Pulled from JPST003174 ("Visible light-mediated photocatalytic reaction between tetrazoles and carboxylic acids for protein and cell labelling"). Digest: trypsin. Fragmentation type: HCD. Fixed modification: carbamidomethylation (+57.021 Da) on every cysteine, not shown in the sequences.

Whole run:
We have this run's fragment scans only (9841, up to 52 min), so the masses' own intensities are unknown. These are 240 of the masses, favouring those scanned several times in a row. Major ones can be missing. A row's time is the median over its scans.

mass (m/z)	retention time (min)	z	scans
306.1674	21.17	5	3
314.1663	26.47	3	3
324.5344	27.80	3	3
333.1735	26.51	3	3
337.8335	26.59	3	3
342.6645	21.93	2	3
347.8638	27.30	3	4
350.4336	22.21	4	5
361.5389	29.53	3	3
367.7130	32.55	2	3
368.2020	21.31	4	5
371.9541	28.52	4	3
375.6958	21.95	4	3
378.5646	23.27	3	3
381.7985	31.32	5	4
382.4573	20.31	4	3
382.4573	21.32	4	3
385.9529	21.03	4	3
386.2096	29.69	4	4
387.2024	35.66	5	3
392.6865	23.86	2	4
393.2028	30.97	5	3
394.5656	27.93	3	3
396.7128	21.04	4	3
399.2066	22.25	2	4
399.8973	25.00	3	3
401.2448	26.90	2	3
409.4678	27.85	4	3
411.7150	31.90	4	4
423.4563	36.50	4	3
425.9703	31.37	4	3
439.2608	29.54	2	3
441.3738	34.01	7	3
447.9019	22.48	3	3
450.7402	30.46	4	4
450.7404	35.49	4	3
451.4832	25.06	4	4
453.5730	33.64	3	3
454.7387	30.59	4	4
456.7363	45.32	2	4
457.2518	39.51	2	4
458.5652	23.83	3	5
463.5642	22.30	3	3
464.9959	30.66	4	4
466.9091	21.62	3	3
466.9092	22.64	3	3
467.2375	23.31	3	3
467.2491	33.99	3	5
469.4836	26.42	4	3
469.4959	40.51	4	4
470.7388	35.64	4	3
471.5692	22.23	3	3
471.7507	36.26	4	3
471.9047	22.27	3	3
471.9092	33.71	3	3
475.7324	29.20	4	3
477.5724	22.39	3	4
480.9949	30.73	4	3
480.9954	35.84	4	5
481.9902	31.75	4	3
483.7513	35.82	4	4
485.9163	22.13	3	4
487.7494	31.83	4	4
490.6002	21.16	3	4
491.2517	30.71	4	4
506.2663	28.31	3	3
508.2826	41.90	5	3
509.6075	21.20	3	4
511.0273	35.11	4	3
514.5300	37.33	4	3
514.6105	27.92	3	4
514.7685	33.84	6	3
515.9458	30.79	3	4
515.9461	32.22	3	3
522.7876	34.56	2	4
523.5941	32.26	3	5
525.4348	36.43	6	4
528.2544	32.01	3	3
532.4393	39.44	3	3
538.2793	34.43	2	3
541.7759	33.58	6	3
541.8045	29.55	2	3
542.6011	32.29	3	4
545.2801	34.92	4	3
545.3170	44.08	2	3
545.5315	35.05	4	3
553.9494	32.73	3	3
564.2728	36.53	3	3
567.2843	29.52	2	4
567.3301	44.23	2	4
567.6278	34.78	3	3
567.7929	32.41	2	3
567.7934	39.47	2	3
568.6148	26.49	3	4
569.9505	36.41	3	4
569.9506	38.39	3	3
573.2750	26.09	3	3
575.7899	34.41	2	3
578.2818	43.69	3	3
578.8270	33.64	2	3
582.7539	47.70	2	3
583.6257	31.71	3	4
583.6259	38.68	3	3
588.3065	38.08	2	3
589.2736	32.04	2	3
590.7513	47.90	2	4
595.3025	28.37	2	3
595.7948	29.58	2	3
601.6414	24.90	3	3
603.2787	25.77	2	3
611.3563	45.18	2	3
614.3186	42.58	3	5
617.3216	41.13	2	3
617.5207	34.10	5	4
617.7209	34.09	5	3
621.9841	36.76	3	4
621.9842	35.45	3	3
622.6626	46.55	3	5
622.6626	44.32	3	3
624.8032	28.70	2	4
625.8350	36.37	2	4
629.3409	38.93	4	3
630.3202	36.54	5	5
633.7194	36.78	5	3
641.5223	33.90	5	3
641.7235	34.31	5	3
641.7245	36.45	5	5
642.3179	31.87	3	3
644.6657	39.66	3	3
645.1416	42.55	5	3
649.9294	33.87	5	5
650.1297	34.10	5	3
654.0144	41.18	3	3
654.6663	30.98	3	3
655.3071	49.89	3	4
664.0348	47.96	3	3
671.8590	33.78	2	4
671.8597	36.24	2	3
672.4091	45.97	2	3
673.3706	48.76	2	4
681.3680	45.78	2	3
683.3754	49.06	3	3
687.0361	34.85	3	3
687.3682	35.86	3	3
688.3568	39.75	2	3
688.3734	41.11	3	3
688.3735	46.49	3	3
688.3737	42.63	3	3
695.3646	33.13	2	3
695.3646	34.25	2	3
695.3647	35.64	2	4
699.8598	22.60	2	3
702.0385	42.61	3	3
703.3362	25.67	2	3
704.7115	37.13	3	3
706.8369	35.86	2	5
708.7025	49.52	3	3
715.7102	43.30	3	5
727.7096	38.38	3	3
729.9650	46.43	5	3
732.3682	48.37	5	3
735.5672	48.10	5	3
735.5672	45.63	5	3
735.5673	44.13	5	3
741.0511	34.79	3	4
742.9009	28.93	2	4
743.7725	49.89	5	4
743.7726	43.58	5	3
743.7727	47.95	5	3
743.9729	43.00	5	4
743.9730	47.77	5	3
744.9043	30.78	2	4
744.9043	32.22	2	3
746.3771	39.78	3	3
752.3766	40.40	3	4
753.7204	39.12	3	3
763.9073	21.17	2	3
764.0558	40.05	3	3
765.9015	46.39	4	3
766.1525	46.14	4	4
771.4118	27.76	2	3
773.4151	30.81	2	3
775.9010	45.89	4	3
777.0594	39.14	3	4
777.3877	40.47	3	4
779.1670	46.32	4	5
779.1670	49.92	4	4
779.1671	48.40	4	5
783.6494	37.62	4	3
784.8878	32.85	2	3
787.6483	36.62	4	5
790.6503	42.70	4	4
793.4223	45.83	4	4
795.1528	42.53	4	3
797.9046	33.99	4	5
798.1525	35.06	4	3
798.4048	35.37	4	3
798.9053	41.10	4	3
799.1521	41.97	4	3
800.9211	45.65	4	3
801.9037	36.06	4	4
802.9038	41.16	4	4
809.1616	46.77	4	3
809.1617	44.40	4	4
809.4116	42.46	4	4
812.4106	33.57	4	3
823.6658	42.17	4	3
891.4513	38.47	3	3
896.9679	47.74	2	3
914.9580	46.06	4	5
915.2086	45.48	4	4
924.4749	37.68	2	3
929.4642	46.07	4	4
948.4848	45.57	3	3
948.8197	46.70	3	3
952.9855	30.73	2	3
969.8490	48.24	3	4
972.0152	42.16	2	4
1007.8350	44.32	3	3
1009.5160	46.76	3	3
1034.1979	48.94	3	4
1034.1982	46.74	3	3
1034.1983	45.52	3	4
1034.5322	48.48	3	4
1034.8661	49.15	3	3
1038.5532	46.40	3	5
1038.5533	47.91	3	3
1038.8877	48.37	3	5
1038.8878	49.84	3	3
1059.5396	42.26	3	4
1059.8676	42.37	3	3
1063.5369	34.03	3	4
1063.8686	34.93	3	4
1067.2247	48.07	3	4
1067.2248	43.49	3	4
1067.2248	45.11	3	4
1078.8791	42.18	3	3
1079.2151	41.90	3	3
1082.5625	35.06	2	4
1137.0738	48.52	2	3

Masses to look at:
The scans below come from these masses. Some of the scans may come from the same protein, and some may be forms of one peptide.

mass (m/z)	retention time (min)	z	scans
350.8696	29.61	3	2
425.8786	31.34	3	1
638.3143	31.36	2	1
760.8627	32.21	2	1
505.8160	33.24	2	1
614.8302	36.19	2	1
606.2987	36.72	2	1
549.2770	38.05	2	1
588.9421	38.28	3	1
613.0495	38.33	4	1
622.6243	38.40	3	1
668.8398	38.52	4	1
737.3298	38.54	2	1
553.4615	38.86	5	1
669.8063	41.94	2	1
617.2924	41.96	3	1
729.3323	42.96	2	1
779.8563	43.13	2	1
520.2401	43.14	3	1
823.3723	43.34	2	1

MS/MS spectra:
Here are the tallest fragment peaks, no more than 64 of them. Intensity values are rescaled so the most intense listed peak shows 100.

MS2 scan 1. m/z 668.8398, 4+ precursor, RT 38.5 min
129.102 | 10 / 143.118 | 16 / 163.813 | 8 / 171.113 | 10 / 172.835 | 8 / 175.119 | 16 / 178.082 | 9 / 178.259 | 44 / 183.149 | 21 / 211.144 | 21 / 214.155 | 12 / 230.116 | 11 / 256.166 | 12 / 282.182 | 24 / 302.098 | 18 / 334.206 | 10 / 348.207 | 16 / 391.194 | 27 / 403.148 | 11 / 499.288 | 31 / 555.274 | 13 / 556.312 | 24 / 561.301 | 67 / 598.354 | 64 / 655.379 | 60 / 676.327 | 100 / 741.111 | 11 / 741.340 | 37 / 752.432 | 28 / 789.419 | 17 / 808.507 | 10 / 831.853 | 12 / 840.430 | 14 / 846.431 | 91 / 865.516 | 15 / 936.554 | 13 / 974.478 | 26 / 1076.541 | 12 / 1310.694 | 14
Suggested sequence: VDKGVVPLAGTDNETTTQGLDDLASR, 90%
Source protein: Fructose-bisphosphate aldolase (Ald, C1LB89, Schistosoma japonicum)
Annotation:
175.119: y1+
561.301: y5+
676.327: y6+
789.419: y7+
846.431: y8+
974.478: y9+
499.288: b5+
598.354: b6+
348.207: b7++
808.507: b8+
936.554: b10+
143.118: int GL-CO
171.113: int GL
183.149: int PL-CO
211.144: int PL
230.116: int TQ
256.166: int GVV
282.182: int PLA
555.274: int PLAGTD

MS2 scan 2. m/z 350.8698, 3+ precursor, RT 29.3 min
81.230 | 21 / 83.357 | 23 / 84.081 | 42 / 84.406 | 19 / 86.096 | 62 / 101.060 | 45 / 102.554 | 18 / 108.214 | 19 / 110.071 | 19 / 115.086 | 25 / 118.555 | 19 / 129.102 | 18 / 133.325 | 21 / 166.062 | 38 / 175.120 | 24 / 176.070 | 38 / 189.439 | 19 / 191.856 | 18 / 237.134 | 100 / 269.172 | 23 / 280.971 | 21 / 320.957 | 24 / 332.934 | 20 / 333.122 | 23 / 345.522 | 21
Suggested sequence: not identified

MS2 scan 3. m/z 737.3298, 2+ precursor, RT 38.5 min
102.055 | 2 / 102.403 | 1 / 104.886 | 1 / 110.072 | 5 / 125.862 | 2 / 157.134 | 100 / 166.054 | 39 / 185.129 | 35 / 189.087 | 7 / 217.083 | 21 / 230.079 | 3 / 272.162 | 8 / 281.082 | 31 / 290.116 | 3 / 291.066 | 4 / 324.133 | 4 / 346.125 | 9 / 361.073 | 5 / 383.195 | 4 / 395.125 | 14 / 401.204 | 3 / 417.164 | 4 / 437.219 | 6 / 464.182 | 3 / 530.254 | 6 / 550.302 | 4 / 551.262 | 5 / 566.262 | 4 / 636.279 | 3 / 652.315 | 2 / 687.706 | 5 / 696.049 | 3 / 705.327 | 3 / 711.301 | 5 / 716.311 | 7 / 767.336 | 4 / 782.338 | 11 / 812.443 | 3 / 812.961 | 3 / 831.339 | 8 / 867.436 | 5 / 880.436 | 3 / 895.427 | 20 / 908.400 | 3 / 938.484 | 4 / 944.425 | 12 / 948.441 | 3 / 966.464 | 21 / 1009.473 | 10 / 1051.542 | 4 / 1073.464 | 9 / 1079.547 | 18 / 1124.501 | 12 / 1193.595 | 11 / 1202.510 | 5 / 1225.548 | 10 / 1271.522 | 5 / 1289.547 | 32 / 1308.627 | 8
Suggested sequence: AISEELDHALNDM[Oxidation], 99%
Source protein: Tropomyosin alpha-1 chain (TPM1, P58772) (or a close relative)
Annotation:
166.054: y1+
281.082: y2+
395.125: y3+
716.311: y6+
831.339: y7+
944.425: y8+
1073.464: y9+
1202.510: y10+
1289.547: y11+
185.129: b2+
272.162: b3+
401.204: b4+
530.254: b5+
895.427: b8+
966.464: b9+
1079.547: b10+
1193.595: b11+
1308.627: b12+
217.083: y2-CH4SO+
652.315: y6-CH4SO+
767.336: y7-CH4SO+
1009.473: y9-CH4SO+
1225.548: y11-CH4SO+
1271.522: y11-H2O+
636.279: y11-H2O++
383.195: b4-H2O+
948.441: b9-H2O+
157.134: a2+
230.079: int ND
324.133: int DHA
346.125: int SEE
437.219: int LDHA
102.055: immonium E
110.072: immonium H

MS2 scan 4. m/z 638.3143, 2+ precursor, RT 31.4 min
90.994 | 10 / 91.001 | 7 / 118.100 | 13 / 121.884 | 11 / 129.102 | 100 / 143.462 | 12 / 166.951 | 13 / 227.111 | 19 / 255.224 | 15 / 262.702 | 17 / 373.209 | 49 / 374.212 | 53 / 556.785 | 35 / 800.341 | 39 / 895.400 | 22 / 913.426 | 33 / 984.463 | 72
Suggested sequence: YKAISEELDHA, 99%
Source protein: Tropomyosin alpha-1 chain (TPM1, P58772) (or a close relative)
Annotation:
227.111: y2+
800.341: y7+
913.426: y8+
984.463: y9+
556.785: y10++

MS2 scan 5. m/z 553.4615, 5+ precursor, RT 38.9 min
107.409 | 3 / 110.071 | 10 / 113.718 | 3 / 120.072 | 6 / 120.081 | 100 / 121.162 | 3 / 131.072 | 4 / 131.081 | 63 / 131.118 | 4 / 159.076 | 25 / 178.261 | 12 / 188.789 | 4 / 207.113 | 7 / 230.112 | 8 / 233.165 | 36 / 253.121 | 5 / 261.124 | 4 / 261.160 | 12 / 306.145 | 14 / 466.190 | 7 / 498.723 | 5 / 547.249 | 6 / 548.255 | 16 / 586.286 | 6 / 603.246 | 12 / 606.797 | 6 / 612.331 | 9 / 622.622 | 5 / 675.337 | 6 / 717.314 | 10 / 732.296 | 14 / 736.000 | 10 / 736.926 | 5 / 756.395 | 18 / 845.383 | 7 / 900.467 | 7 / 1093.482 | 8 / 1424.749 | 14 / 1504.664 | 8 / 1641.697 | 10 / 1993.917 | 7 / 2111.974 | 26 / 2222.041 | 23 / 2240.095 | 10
Suggested sequence: unassigned

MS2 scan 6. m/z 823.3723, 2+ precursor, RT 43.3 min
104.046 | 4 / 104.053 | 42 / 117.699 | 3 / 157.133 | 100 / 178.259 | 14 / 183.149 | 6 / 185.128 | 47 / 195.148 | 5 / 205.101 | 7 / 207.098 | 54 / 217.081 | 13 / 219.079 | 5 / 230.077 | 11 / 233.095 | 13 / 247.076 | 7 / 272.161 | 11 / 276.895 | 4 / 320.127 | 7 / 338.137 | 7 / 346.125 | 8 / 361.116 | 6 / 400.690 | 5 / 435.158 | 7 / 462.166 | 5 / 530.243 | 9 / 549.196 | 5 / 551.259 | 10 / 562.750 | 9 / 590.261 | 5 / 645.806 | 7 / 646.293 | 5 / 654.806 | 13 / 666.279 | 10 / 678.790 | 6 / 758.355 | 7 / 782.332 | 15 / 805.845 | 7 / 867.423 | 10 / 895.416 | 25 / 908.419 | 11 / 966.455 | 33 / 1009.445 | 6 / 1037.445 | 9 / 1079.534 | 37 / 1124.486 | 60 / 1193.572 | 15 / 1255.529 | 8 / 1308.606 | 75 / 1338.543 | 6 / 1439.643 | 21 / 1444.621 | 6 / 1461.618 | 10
Relative to scan 3, the neutral mass is about 172.09 Da heavier. Shared peaks include that scan's b2+, b3+, b5+, b8+, b9+, b10+, b11+ and b12+. Shifted by that mass: that scan's y1+ to 338.137 (y3+ here), y11+ to 1461.618 (y13+ here).
Suggested sequence: AISEELDHALNDMTS, 99%
Source protein: Tropomyosin alpha-1 chain (TPM1, P58772) (or a close relative)
Annotation:
207.098: y2+
338.137: y3+
1461.618: y13+
185.128: b2+
272.161: b3+
530.243: b5+
758.355: b7+
895.416: b8+
966.455: b9+
1079.534: b10+
1193.572: b11+
1308.606: b12+
654.806: b12++
1439.643: b13+
320.127: y3-H2O+
435.158: y4-H2O+
549.196: y5-H2O+
678.790: y12-H2O++
645.806: b12-H2O++
646.293: b12-NH3++
157.133: a2+
867.423: a8+
205.101: int MT-CO
217.081: int SE
219.079: int DM-CO
230.077: int ND
233.095: int MT
247.076: int DM
346.125: int SEE
361.116: int NDM
462.166: int NDMT
104.053: immonium M

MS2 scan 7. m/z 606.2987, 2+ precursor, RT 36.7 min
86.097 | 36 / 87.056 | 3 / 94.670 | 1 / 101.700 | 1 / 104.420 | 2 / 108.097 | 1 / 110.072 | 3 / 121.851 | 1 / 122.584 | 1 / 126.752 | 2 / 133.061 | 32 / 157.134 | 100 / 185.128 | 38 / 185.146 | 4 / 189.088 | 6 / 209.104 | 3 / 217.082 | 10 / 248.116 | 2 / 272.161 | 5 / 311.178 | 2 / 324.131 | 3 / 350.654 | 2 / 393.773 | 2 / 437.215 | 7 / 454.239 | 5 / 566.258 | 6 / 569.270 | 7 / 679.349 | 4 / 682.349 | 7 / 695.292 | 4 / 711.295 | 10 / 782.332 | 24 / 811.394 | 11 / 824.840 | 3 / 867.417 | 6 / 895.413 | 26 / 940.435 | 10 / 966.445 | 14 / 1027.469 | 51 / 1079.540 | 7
Against scan 6, this peptide measures about 434.15 Da lighter. Recurring here: scan 6's b2+, b3+, b8+, b9+ and b10+. Moved by the same mass: scan 6's y13+ to 1027.469 (y9+ here).
Suggested sequence: AISEELDHALN, 99%
Source protein: Tropomyosin alpha-1 chain (TPM1, P58772) (or a close relative)
Annotation:
133.061: y1+
454.239: y4+
569.270: y5+
682.349: y6+
811.394: y7+
940.435: y8+
1027.469: y9+
185.128: b2+
272.161: b3+
895.413: b8+
966.445: b9+
1079.540: b10+
437.215: y4-NH3+
157.134: a2+
867.417: a8+
189.088: int SE-CO
209.104: int HA
217.082: int SE
324.131: int DHA
86.097: immonium L/I
87.056: immonium N
110.072: immonium H

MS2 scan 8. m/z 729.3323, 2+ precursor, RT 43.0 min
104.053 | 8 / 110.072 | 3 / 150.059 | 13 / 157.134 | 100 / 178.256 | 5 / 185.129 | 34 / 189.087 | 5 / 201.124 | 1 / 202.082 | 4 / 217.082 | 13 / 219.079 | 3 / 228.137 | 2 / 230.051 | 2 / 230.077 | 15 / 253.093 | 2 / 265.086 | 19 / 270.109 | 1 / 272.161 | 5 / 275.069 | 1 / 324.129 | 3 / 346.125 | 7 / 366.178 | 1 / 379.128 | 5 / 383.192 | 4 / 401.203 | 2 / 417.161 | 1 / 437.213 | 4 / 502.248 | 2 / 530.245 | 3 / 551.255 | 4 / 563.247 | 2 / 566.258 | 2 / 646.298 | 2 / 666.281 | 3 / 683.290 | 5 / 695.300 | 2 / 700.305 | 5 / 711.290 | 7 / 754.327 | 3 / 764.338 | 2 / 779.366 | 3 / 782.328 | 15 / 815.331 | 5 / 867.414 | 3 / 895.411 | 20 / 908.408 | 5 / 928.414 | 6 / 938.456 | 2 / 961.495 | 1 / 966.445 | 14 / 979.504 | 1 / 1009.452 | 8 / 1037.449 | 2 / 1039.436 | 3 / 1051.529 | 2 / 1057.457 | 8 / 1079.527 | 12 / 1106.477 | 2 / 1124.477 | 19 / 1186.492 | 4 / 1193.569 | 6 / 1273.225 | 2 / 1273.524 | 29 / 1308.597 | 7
Relative to scan 3, the neutral mass is about 15.99 Da lighter. The peaks in common include scan 3's b2+, b3+, b4+, b5+, b8+, b9+, b10+ and b11+. Moved by the same mass: scan 3's y1+ to 150.059, y2+ to 265.086, y3+ to 379.128, y6+ to 700.305, y7+ to 815.331.
Suggested sequence: AISEELDHALNDM, 99%
Source protein: Tropomyosin alpha-1 chain (TPM1, P58772) (or a close relative)
Annotation:
150.059: y1+
265.086: y2+
379.128: y3+
563.247: y5+
700.305: y6+
815.331: y7+
928.414: y8+
1057.457: y9+
1186.492: y10+
1273.524: y11+
185.129: b2+
272.161: b3+
401.203: b4+
530.245: b5+
895.411: b8+
966.445: b9+
1079.527: b10+
1193.569: b11+
1308.597: b12+
683.290: y6-NH3+
1039.436: y9-H2O+
383.192: b4-H2O+
646.298: b12-NH3++
157.134: a2+
502.248: a5+
867.414: a8+
938.456: a9+
189.087: int SE-CO
201.124: int IS
202.082: int ND-CO
217.082: int SE
230.077: int ND
253.093: int DH
324.129: int DHA
346.125: int SEE
366.178: int LDH
437.213: int LDHA
104.053: immonium M
110.072: immonium H

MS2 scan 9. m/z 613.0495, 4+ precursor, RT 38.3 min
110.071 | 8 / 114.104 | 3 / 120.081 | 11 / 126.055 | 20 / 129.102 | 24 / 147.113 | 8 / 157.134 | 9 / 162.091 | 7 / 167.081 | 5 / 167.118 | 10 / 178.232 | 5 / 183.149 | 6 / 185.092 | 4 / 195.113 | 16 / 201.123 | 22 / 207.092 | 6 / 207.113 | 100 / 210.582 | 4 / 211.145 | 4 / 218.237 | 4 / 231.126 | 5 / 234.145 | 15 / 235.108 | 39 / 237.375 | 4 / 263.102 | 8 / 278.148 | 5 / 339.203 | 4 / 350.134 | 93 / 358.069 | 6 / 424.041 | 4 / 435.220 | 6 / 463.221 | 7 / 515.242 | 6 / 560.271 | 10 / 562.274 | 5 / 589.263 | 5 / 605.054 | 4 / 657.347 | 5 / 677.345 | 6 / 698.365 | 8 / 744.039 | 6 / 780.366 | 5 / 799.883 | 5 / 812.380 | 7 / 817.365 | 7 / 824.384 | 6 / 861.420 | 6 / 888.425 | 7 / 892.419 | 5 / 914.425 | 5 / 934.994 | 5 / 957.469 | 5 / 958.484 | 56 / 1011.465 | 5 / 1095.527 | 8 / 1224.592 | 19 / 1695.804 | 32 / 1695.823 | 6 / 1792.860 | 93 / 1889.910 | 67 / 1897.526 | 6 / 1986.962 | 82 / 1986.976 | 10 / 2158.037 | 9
Suggested sequence: SFDIPPPPMDEKHPYYTSISK, 99%
Source protein: Phosphoglycerate mutase (PGAM2, G1U7S4)
Annotation:
147.113: y1+
234.145: y2+
698.365: y6+
958.484: y8+
799.883: y13++
1695.804: y14+
1792.860: y15+
1889.910: y16+
1986.962: y17+
235.108: b2+
350.134: b3+
463.221: b4+
560.271: b5+
129.102: y1-H2O+
888.425: y15-NH3++
207.113: a2+
435.220: a4+
167.118: int PP-CO
183.149: int IP-CO
195.113: int PP
201.123: int SI
211.145: int IP
263.102: int FD
110.071: immonium H
120.081: immonium F

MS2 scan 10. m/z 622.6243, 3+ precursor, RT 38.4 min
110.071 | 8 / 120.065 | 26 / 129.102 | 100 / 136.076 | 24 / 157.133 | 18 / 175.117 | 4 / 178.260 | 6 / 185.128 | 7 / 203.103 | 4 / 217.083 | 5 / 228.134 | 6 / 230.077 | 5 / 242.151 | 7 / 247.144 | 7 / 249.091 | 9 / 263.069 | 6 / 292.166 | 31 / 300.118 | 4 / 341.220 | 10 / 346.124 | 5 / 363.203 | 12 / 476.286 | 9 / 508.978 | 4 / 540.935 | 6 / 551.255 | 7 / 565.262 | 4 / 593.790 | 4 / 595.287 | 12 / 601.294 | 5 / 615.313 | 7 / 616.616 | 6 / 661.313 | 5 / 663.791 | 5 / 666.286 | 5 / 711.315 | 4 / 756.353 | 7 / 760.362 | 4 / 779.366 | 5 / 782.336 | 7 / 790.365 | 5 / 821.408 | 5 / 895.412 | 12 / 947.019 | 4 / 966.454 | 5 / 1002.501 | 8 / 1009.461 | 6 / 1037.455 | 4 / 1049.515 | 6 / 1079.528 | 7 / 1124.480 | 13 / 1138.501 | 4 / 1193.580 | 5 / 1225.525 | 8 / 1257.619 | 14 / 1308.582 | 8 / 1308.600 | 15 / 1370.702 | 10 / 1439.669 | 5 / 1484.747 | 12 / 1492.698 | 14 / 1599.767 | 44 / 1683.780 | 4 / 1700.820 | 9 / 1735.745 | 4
Suggested sequence: YKAISEELDHALNDM[Oxidation]T, 99%
Source protein: Tropomyosin alpha-1 chain (TPM1, P58772) (or a close relative)
Annotation:
120.065: y1+
292.166: b2+
363.203: b3+
476.286: b4+
821.408: b7+
1049.515: b9+
593.790: b10++
1257.619: b11+
1370.702: b12+
1484.747: b13+
1599.767: b14+
203.103: y2-CH4SO+
249.091: y2-H2O+
1439.669: y13-CH4SO+
601.294: parent-CH4SO+++
616.616: parent-H2O+++
346.124: int SEE
110.071: immonium H
136.076: immonium Y

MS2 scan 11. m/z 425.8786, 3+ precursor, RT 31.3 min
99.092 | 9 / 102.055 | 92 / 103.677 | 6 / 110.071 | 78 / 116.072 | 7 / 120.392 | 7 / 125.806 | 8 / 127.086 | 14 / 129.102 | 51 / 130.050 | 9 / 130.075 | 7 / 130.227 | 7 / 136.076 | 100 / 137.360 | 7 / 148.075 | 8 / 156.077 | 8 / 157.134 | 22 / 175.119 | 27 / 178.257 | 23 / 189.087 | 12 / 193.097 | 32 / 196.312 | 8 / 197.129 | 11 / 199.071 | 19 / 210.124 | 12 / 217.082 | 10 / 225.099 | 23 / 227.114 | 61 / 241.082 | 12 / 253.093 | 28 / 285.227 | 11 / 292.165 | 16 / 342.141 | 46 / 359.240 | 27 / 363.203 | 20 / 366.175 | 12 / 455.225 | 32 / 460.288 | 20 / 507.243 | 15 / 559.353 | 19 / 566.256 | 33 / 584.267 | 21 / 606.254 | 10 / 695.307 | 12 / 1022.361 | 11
Suggested sequence: YKAISEELDHA, 99%
Source protein: Tropomyosin alpha-1 chain (TPM1, P58772) (or a close relative)
Annotation:
227.114: y2+
342.141: y3+
455.225: y4+
584.267: y5+
292.165: b2+
363.203: b3+
566.256: y5-H2O+
695.307: y6-H2O+
189.087: int SE-CO
199.071: int SE-H2O
217.082: int SE
225.099: int DH-CO
253.093: int DH
366.175: int LDH
102.055: immonium E
110.071: immonium H
136.076: immonium Y

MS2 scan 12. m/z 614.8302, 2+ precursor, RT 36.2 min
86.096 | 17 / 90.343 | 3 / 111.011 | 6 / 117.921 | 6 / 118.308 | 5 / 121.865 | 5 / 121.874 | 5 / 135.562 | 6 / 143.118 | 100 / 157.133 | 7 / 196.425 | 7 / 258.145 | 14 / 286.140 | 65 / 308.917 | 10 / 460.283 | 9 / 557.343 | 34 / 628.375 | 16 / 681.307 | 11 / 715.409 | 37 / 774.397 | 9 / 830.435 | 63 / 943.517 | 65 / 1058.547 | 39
Suggested sequence: LGDLDAALNQAK, 90%
Source protein: Keratin, type II cytoskeletal 79 (KRT79, Q148H7, Bos taurus) (or a close relative)
Annotation:
715.409: y7+
830.435: y8+
943.517: y9+
1058.547: y10+
286.140: b3+
143.118: a2+
258.145: a3+
86.096: immonium L/I

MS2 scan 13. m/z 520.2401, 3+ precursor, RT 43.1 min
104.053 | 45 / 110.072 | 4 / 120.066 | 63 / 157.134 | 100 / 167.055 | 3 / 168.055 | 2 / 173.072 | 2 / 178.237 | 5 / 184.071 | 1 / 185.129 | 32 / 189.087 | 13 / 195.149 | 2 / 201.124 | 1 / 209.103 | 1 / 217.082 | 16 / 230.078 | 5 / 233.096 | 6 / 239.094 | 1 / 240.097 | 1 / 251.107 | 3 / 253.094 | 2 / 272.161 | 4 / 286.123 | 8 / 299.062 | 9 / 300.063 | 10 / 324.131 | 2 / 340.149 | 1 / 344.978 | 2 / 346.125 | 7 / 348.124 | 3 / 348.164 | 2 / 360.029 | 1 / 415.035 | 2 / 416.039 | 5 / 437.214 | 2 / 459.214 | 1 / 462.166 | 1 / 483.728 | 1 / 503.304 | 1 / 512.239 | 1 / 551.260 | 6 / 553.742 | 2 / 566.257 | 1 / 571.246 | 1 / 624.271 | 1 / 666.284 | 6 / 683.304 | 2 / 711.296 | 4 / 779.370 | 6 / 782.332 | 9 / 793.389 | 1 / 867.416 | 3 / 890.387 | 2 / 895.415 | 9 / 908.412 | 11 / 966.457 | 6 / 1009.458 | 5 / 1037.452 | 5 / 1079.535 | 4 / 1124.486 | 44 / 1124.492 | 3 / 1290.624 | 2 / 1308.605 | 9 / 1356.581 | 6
Against scan 6, the neutral mass is about 87.03 Da lighter. Recurring here: that scan's b2+, b3+, b8+, b9+, b10+ and b12+. Moved by the same mass: that scan's y2+ to 120.066 (y1+ here), y3+ to 251.107 (y2+ here).
Suggested sequence: AISEELDHALNDMT, 99%
Source protein: Tropomyosin alpha-1 chain (TPM1, P58772) (or a close relative)
Annotation:
120.066: y1+
251.107: y2+
185.129: b2+
272.161: b3+
895.415: b8+
966.457: b9+
483.728: b9++
1079.535: b10+
1308.605: b12+
233.096: y2-H2O+
348.124: y3-H2O+
462.166: y4-H2O+
571.246: y10-NH3++
1356.581: y12-H2O+
512.239: b5-H2O+
157.134: a2+
867.416: a8+
189.087: int SE-CO
201.124: int IS
209.103: int HA
217.082: int SE
230.078: int ND
253.094: int DH
324.131: int DHA
346.125: int SEE
437.214: int LDHA
104.053: immonium M
110.072: immonium H

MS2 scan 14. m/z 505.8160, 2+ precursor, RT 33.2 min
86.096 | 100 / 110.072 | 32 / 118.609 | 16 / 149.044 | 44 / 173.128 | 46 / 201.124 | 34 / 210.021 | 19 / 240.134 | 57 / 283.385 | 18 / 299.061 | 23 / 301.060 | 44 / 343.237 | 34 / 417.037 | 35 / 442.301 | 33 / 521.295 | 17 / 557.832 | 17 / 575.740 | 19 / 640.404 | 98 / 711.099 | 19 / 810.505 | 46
Suggested sequence: VTGIPTPVVK, 75%
Source protein: Titin (titin, O97791), if the peptide is right
Annotation:
442.301: y4+
640.404: y6+
810.505: y8+
201.124: b2+
240.134: b3-H2O+
173.128: a2+
86.096: immonium L/I

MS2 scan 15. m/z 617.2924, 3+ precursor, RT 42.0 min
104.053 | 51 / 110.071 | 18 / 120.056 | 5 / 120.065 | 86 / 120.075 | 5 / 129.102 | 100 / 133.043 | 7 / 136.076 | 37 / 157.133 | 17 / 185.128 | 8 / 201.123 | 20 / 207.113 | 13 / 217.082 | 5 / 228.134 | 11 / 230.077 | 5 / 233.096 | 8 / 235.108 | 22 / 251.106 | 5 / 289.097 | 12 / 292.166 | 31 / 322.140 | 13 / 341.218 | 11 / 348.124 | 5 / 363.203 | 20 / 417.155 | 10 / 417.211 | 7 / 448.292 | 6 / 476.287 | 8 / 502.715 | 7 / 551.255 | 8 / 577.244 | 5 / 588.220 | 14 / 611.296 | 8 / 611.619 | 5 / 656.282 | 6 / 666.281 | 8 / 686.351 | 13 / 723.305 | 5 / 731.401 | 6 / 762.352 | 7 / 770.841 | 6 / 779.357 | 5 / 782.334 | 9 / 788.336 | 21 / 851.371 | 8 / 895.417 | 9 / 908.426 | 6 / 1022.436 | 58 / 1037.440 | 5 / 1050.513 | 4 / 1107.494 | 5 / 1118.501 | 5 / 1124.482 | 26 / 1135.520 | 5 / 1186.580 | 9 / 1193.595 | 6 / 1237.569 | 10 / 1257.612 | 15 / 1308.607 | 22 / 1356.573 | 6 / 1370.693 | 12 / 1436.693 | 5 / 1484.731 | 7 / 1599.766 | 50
Relative to scan 10, this peptide measures about 16.00 Da lighter. Shared peaks include that scan's b2+, b3+, b4+, b11+, b12+, b13+, b14+ and y1+.
Suggested sequence: YKAISEELDHALNDMT, 99%
Source protein: Tropomyosin alpha-1 chain (TPM1, P58772) (or a close relative)
Annotation:
120.065: y1+
251.106: y2+
292.166: b2+
363.203: b3+
476.287: b4+
1186.580: b10+
1257.612: b11+
1370.693: b12+
1484.731: b13+
1599.766: b14+
233.096: y2-H2O+
348.124: y3-H2O+
1356.573: y12-H2O+
448.292: a4+
611.296: parent-H2O+++
611.619: parent-NH3+++
157.133: int AI-CO
185.128: int AI
201.123: int IS
217.082: int SE
228.134: int LN
230.077: int ND
104.053: immonium M
110.071: immonium H
136.076: immonium Y

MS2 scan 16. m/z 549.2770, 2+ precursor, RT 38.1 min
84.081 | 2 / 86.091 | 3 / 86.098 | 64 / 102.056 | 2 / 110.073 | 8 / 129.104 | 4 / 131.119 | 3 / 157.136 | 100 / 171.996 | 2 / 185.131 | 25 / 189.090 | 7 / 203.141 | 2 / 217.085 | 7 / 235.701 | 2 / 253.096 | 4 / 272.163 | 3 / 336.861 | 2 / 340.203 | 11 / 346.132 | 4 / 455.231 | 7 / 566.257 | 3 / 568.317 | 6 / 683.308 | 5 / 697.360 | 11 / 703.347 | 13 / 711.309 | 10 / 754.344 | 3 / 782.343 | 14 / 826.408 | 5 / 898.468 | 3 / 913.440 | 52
Compared with scan 7, the neutral mass is about 114.04 Da lighter. The peaks in common include that scan's b2+ and b3+. Moved by the same mass: that scan's y4+ to 340.203 (y3+ here), y5+ to 455.231 (y4+ here), y6+ to 568.317 (y5+ here), y7+ to 697.360 (y6+ here), y8+ to 826.408 (y7+ here).
Suggested sequence: AISEELDHAL, 99%
Source protein: Tropomyosin alpha-1 chain (TPM1, P58772) (or a close relative)
Annotation:
203.141: y2+
340.203: y3+
455.231: y4+
568.317: y5+
697.360: y6+
826.408: y7+
913.440: y8+
185.131: b2+
272.163: b3+
157.136: a2+
189.090: int SE-CO
217.085: int SE
253.096: int DH
346.132: int SEE
86.098: immonium L/I
102.056: immonium E
110.073: immonium H

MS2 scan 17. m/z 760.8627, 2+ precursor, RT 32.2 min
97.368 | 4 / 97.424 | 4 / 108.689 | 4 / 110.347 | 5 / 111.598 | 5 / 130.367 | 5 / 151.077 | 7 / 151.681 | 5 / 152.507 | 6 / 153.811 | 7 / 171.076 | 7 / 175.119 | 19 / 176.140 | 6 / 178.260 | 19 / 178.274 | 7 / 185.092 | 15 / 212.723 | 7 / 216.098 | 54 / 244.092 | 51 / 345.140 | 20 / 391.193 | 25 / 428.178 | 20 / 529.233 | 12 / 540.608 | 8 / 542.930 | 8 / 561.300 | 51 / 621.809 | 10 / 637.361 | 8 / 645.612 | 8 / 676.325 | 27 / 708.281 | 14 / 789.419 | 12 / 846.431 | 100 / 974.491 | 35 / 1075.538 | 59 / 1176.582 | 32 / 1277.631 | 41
Compared with scan 1, the neutral mass is about 1151.62 Da lighter. Recurring here: scan 1's y1+, y5+, y6+, y8+ and y9+.
Suggested sequence: NETTTQGLDDLASR, 99%
Source protein: Fructose-bisphosphate aldolase (Ald, C1LB89, Schistosoma japonicum)
Annotation:
175.119: y1+
561.300: y5+
676.325: y6+
846.431: y8+
974.491: y9+
1075.538: y10+
1176.582: y11+
1277.631: y12+
244.092: b2+
345.140: b3+
428.178: b4-H2O+
216.098: a2+

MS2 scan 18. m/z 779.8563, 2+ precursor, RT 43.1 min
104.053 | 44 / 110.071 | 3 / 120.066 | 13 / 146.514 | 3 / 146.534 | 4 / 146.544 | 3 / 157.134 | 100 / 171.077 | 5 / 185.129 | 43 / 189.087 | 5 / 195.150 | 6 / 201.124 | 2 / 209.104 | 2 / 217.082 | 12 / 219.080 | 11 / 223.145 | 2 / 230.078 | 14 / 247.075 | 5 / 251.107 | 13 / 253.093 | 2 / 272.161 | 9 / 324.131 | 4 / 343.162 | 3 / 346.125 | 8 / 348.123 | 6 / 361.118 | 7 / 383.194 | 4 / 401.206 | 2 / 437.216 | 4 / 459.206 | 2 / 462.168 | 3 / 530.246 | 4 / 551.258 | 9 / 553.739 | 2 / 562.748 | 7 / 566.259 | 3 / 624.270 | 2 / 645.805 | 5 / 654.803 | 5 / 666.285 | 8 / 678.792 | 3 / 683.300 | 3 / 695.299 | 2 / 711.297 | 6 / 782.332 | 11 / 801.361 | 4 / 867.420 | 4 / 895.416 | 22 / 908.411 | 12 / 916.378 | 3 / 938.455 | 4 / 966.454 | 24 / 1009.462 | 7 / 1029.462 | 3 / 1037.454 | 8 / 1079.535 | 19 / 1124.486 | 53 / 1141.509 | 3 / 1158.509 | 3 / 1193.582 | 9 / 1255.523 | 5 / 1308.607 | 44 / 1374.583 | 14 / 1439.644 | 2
The same neutral mass as scan 13, in a different charge state and at about the same time. The peaks in common include that scan's b2+, b3+, b8+, b9+, b10+, b12+, y1+ and y2+.
Suggested sequence: AISEELDHALNDMT, 99%
Source protein: Tropomyosin alpha-1 chain (TPM1, P58772) (or a close relative)
Annotation:
120.066: y1+
251.107: y2+
801.361: y7+
916.378: y8+
1029.462: y9+
1158.509: y10+
1374.583: y12+
185.129: b2+
272.161: b3+
401.206: b4+
530.246: b5+
895.416: b8+
966.454: b9+
1079.535: b10+
1193.582: b11+
1308.607: b12+
654.803: b12++
1439.644: b13+
348.123: y3-H2O+
462.168: y4-H2O+
678.792: y12-H2O++
383.194: b4-H2O+
645.805: b12-H2O++
157.134: a2+
867.420: a8+
938.455: a9+
189.087: int SE-CO
201.124: int IS
209.104: int HA
217.082: int SE
219.080: int DM-CO
230.078: int ND
247.075: int DM
253.093: int DH
324.131: int DHA
343.162: int LND
346.125: int SEE
361.118: int NDM
437.216: int LDHA
459.206: int ISEE
104.053: immonium M
110.071: immonium H

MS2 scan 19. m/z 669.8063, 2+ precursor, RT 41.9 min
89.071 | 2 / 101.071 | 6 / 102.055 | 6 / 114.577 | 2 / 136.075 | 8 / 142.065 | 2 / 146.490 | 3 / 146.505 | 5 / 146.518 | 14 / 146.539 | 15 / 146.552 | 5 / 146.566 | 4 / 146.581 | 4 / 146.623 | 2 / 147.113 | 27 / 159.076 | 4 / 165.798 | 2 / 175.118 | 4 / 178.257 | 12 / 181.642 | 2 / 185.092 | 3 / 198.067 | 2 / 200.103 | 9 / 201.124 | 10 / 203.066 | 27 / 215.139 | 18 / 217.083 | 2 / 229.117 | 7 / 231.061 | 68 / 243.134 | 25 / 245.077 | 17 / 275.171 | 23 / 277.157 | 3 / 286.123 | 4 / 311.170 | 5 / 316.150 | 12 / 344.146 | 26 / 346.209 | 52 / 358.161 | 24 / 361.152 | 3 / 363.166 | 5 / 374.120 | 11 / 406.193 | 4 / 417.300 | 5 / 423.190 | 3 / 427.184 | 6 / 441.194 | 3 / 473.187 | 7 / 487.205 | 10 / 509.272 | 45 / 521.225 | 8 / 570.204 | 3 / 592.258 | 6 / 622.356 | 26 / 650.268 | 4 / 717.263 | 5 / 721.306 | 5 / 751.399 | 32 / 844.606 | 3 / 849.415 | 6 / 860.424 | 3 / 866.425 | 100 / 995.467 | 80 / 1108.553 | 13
Suggested sequence: DDLEDELYAQK, 99%
Source protein: Tropomyosin alpha-1 chain (TPM1, P58772) (or a close relative)
Annotation:
147.113: y1+
275.171: y2+
346.209: y3+
509.272: y4+
622.356: y5+
751.399: y6+
866.425: y7+
995.467: y8+
1108.553: y9+
231.061: b2+
344.146: b3+
473.187: b4+
717.263: b6+
570.204: b5-H2O+
203.066: a2+
316.150: a3+
200.103: int AQ
201.124: int DL-CO
215.139: int LE-CO
217.083: int ED-CO
229.117: int DL
243.134: int LE
245.077: int ED
277.157: int LY
358.161: int DLE
363.166: int YAQ
374.120: int EDE
487.205: int LEDE
521.225: int DELY
101.071: immonium Q
102.055: immonium E
136.075: immonium Y

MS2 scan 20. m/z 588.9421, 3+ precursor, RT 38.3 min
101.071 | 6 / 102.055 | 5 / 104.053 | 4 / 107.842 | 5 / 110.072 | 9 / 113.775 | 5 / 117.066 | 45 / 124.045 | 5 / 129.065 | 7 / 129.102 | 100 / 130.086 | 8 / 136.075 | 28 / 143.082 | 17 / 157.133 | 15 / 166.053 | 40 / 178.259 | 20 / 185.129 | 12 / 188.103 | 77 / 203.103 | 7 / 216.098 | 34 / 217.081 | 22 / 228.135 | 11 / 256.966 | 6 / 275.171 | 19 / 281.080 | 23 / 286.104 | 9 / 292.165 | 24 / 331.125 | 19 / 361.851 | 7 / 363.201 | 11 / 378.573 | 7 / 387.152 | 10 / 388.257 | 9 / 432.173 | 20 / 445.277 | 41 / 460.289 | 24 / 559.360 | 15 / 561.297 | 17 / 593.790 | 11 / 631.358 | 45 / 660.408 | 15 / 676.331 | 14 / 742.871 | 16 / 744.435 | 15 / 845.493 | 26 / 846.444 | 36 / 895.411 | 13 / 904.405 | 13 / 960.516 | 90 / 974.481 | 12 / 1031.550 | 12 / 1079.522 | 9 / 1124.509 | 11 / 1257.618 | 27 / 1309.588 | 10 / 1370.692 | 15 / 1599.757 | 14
Relative to scan 10, the neutral mass is about 101.05 Da lighter. The peaks in common include scan 10's b2+, b3+, b10++, b11+, b12+ and b14+.
Suggested sequence: YKAISEELDHALNDM[Oxidation], 99%
Source protein: Tropomyosin alpha-1 chain (TPM1, P58772) (or a close relative)
Annotation:
166.053: y1+
281.080: y2+
292.165: b2+
363.201: b3+
593.790: b10++
1257.618: b11+
1370.692: b12+
742.871: b13++
1599.757: b14+
217.081: y2-CH4SO+
331.125: y3-CH4SO+
102.055: immonium E
104.053: immonium M
110.072: immonium H
136.075: immonium Y

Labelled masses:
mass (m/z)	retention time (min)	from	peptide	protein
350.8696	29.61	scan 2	not assigned	-
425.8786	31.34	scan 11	YKAISEELDHA	TPM1 (or a close relative)
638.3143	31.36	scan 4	YKAISEELDHA	TPM1 (or a close relative)
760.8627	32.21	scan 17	NETTTQGLDDLASR	Ald
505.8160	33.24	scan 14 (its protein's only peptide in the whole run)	VTGIPTPVVK (uncertain)	titin, if the peptide is right (rests on one peptide)
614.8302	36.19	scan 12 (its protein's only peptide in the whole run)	LGDLDAALNQAK	KRT79 (or a close relative) (rests on one peptide)
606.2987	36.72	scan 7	AISEELDHALN	TPM1 (or a close relative)
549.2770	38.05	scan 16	AISEELDHAL	TPM1 (or a close relative)
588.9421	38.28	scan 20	YKAISEELDHALNDM[Oxidation]	TPM1 (or a close relative)
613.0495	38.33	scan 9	SFDIPPPPMDEKHPYYTSISK	PGAM2
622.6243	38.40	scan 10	YKAISEELDHALNDM[Oxidation]T	TPM1 (or a close relative)
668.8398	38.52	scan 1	VDKGVVPLAGTDNETTTQGLDDLASR	Ald
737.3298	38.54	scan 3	AISEELDHALNDM[Oxidation]	TPM1 (or a close relative)
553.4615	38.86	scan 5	not assigned	-
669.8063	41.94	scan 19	DDLEDELYAQK	TPM1 (or a close relative)
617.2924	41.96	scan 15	YKAISEELDHALNDMT	TPM1 (or a close relative)
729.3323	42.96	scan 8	AISEELDHALNDM	TPM1 (or a close relative)
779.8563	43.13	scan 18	AISEELDHALNDMT	TPM1 (or a close relative)
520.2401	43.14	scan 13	AISEELDHALNDMT	TPM1 (or a close relative)
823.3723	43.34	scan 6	AISEELDHALNDMTS	TPM1 (or a close relative)

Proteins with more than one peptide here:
- Scans 1 and 17: 2 peptides of Fructose-bisphosphate aldolase (Ald, C1LB89, Schistosoma japonicum). These scans cover residues 109-134 of its 363 residues.
- Scans 3, 4, 6, 7, 8, 10, 11, 13, 15, 16, 18, 19 and 20: 9 peptides of Tropomyosin alpha-1 chain (TPM1, P58772). These scans cover residues 254-264 and 267-283 of its 284 residues. Each could also come from a close relative.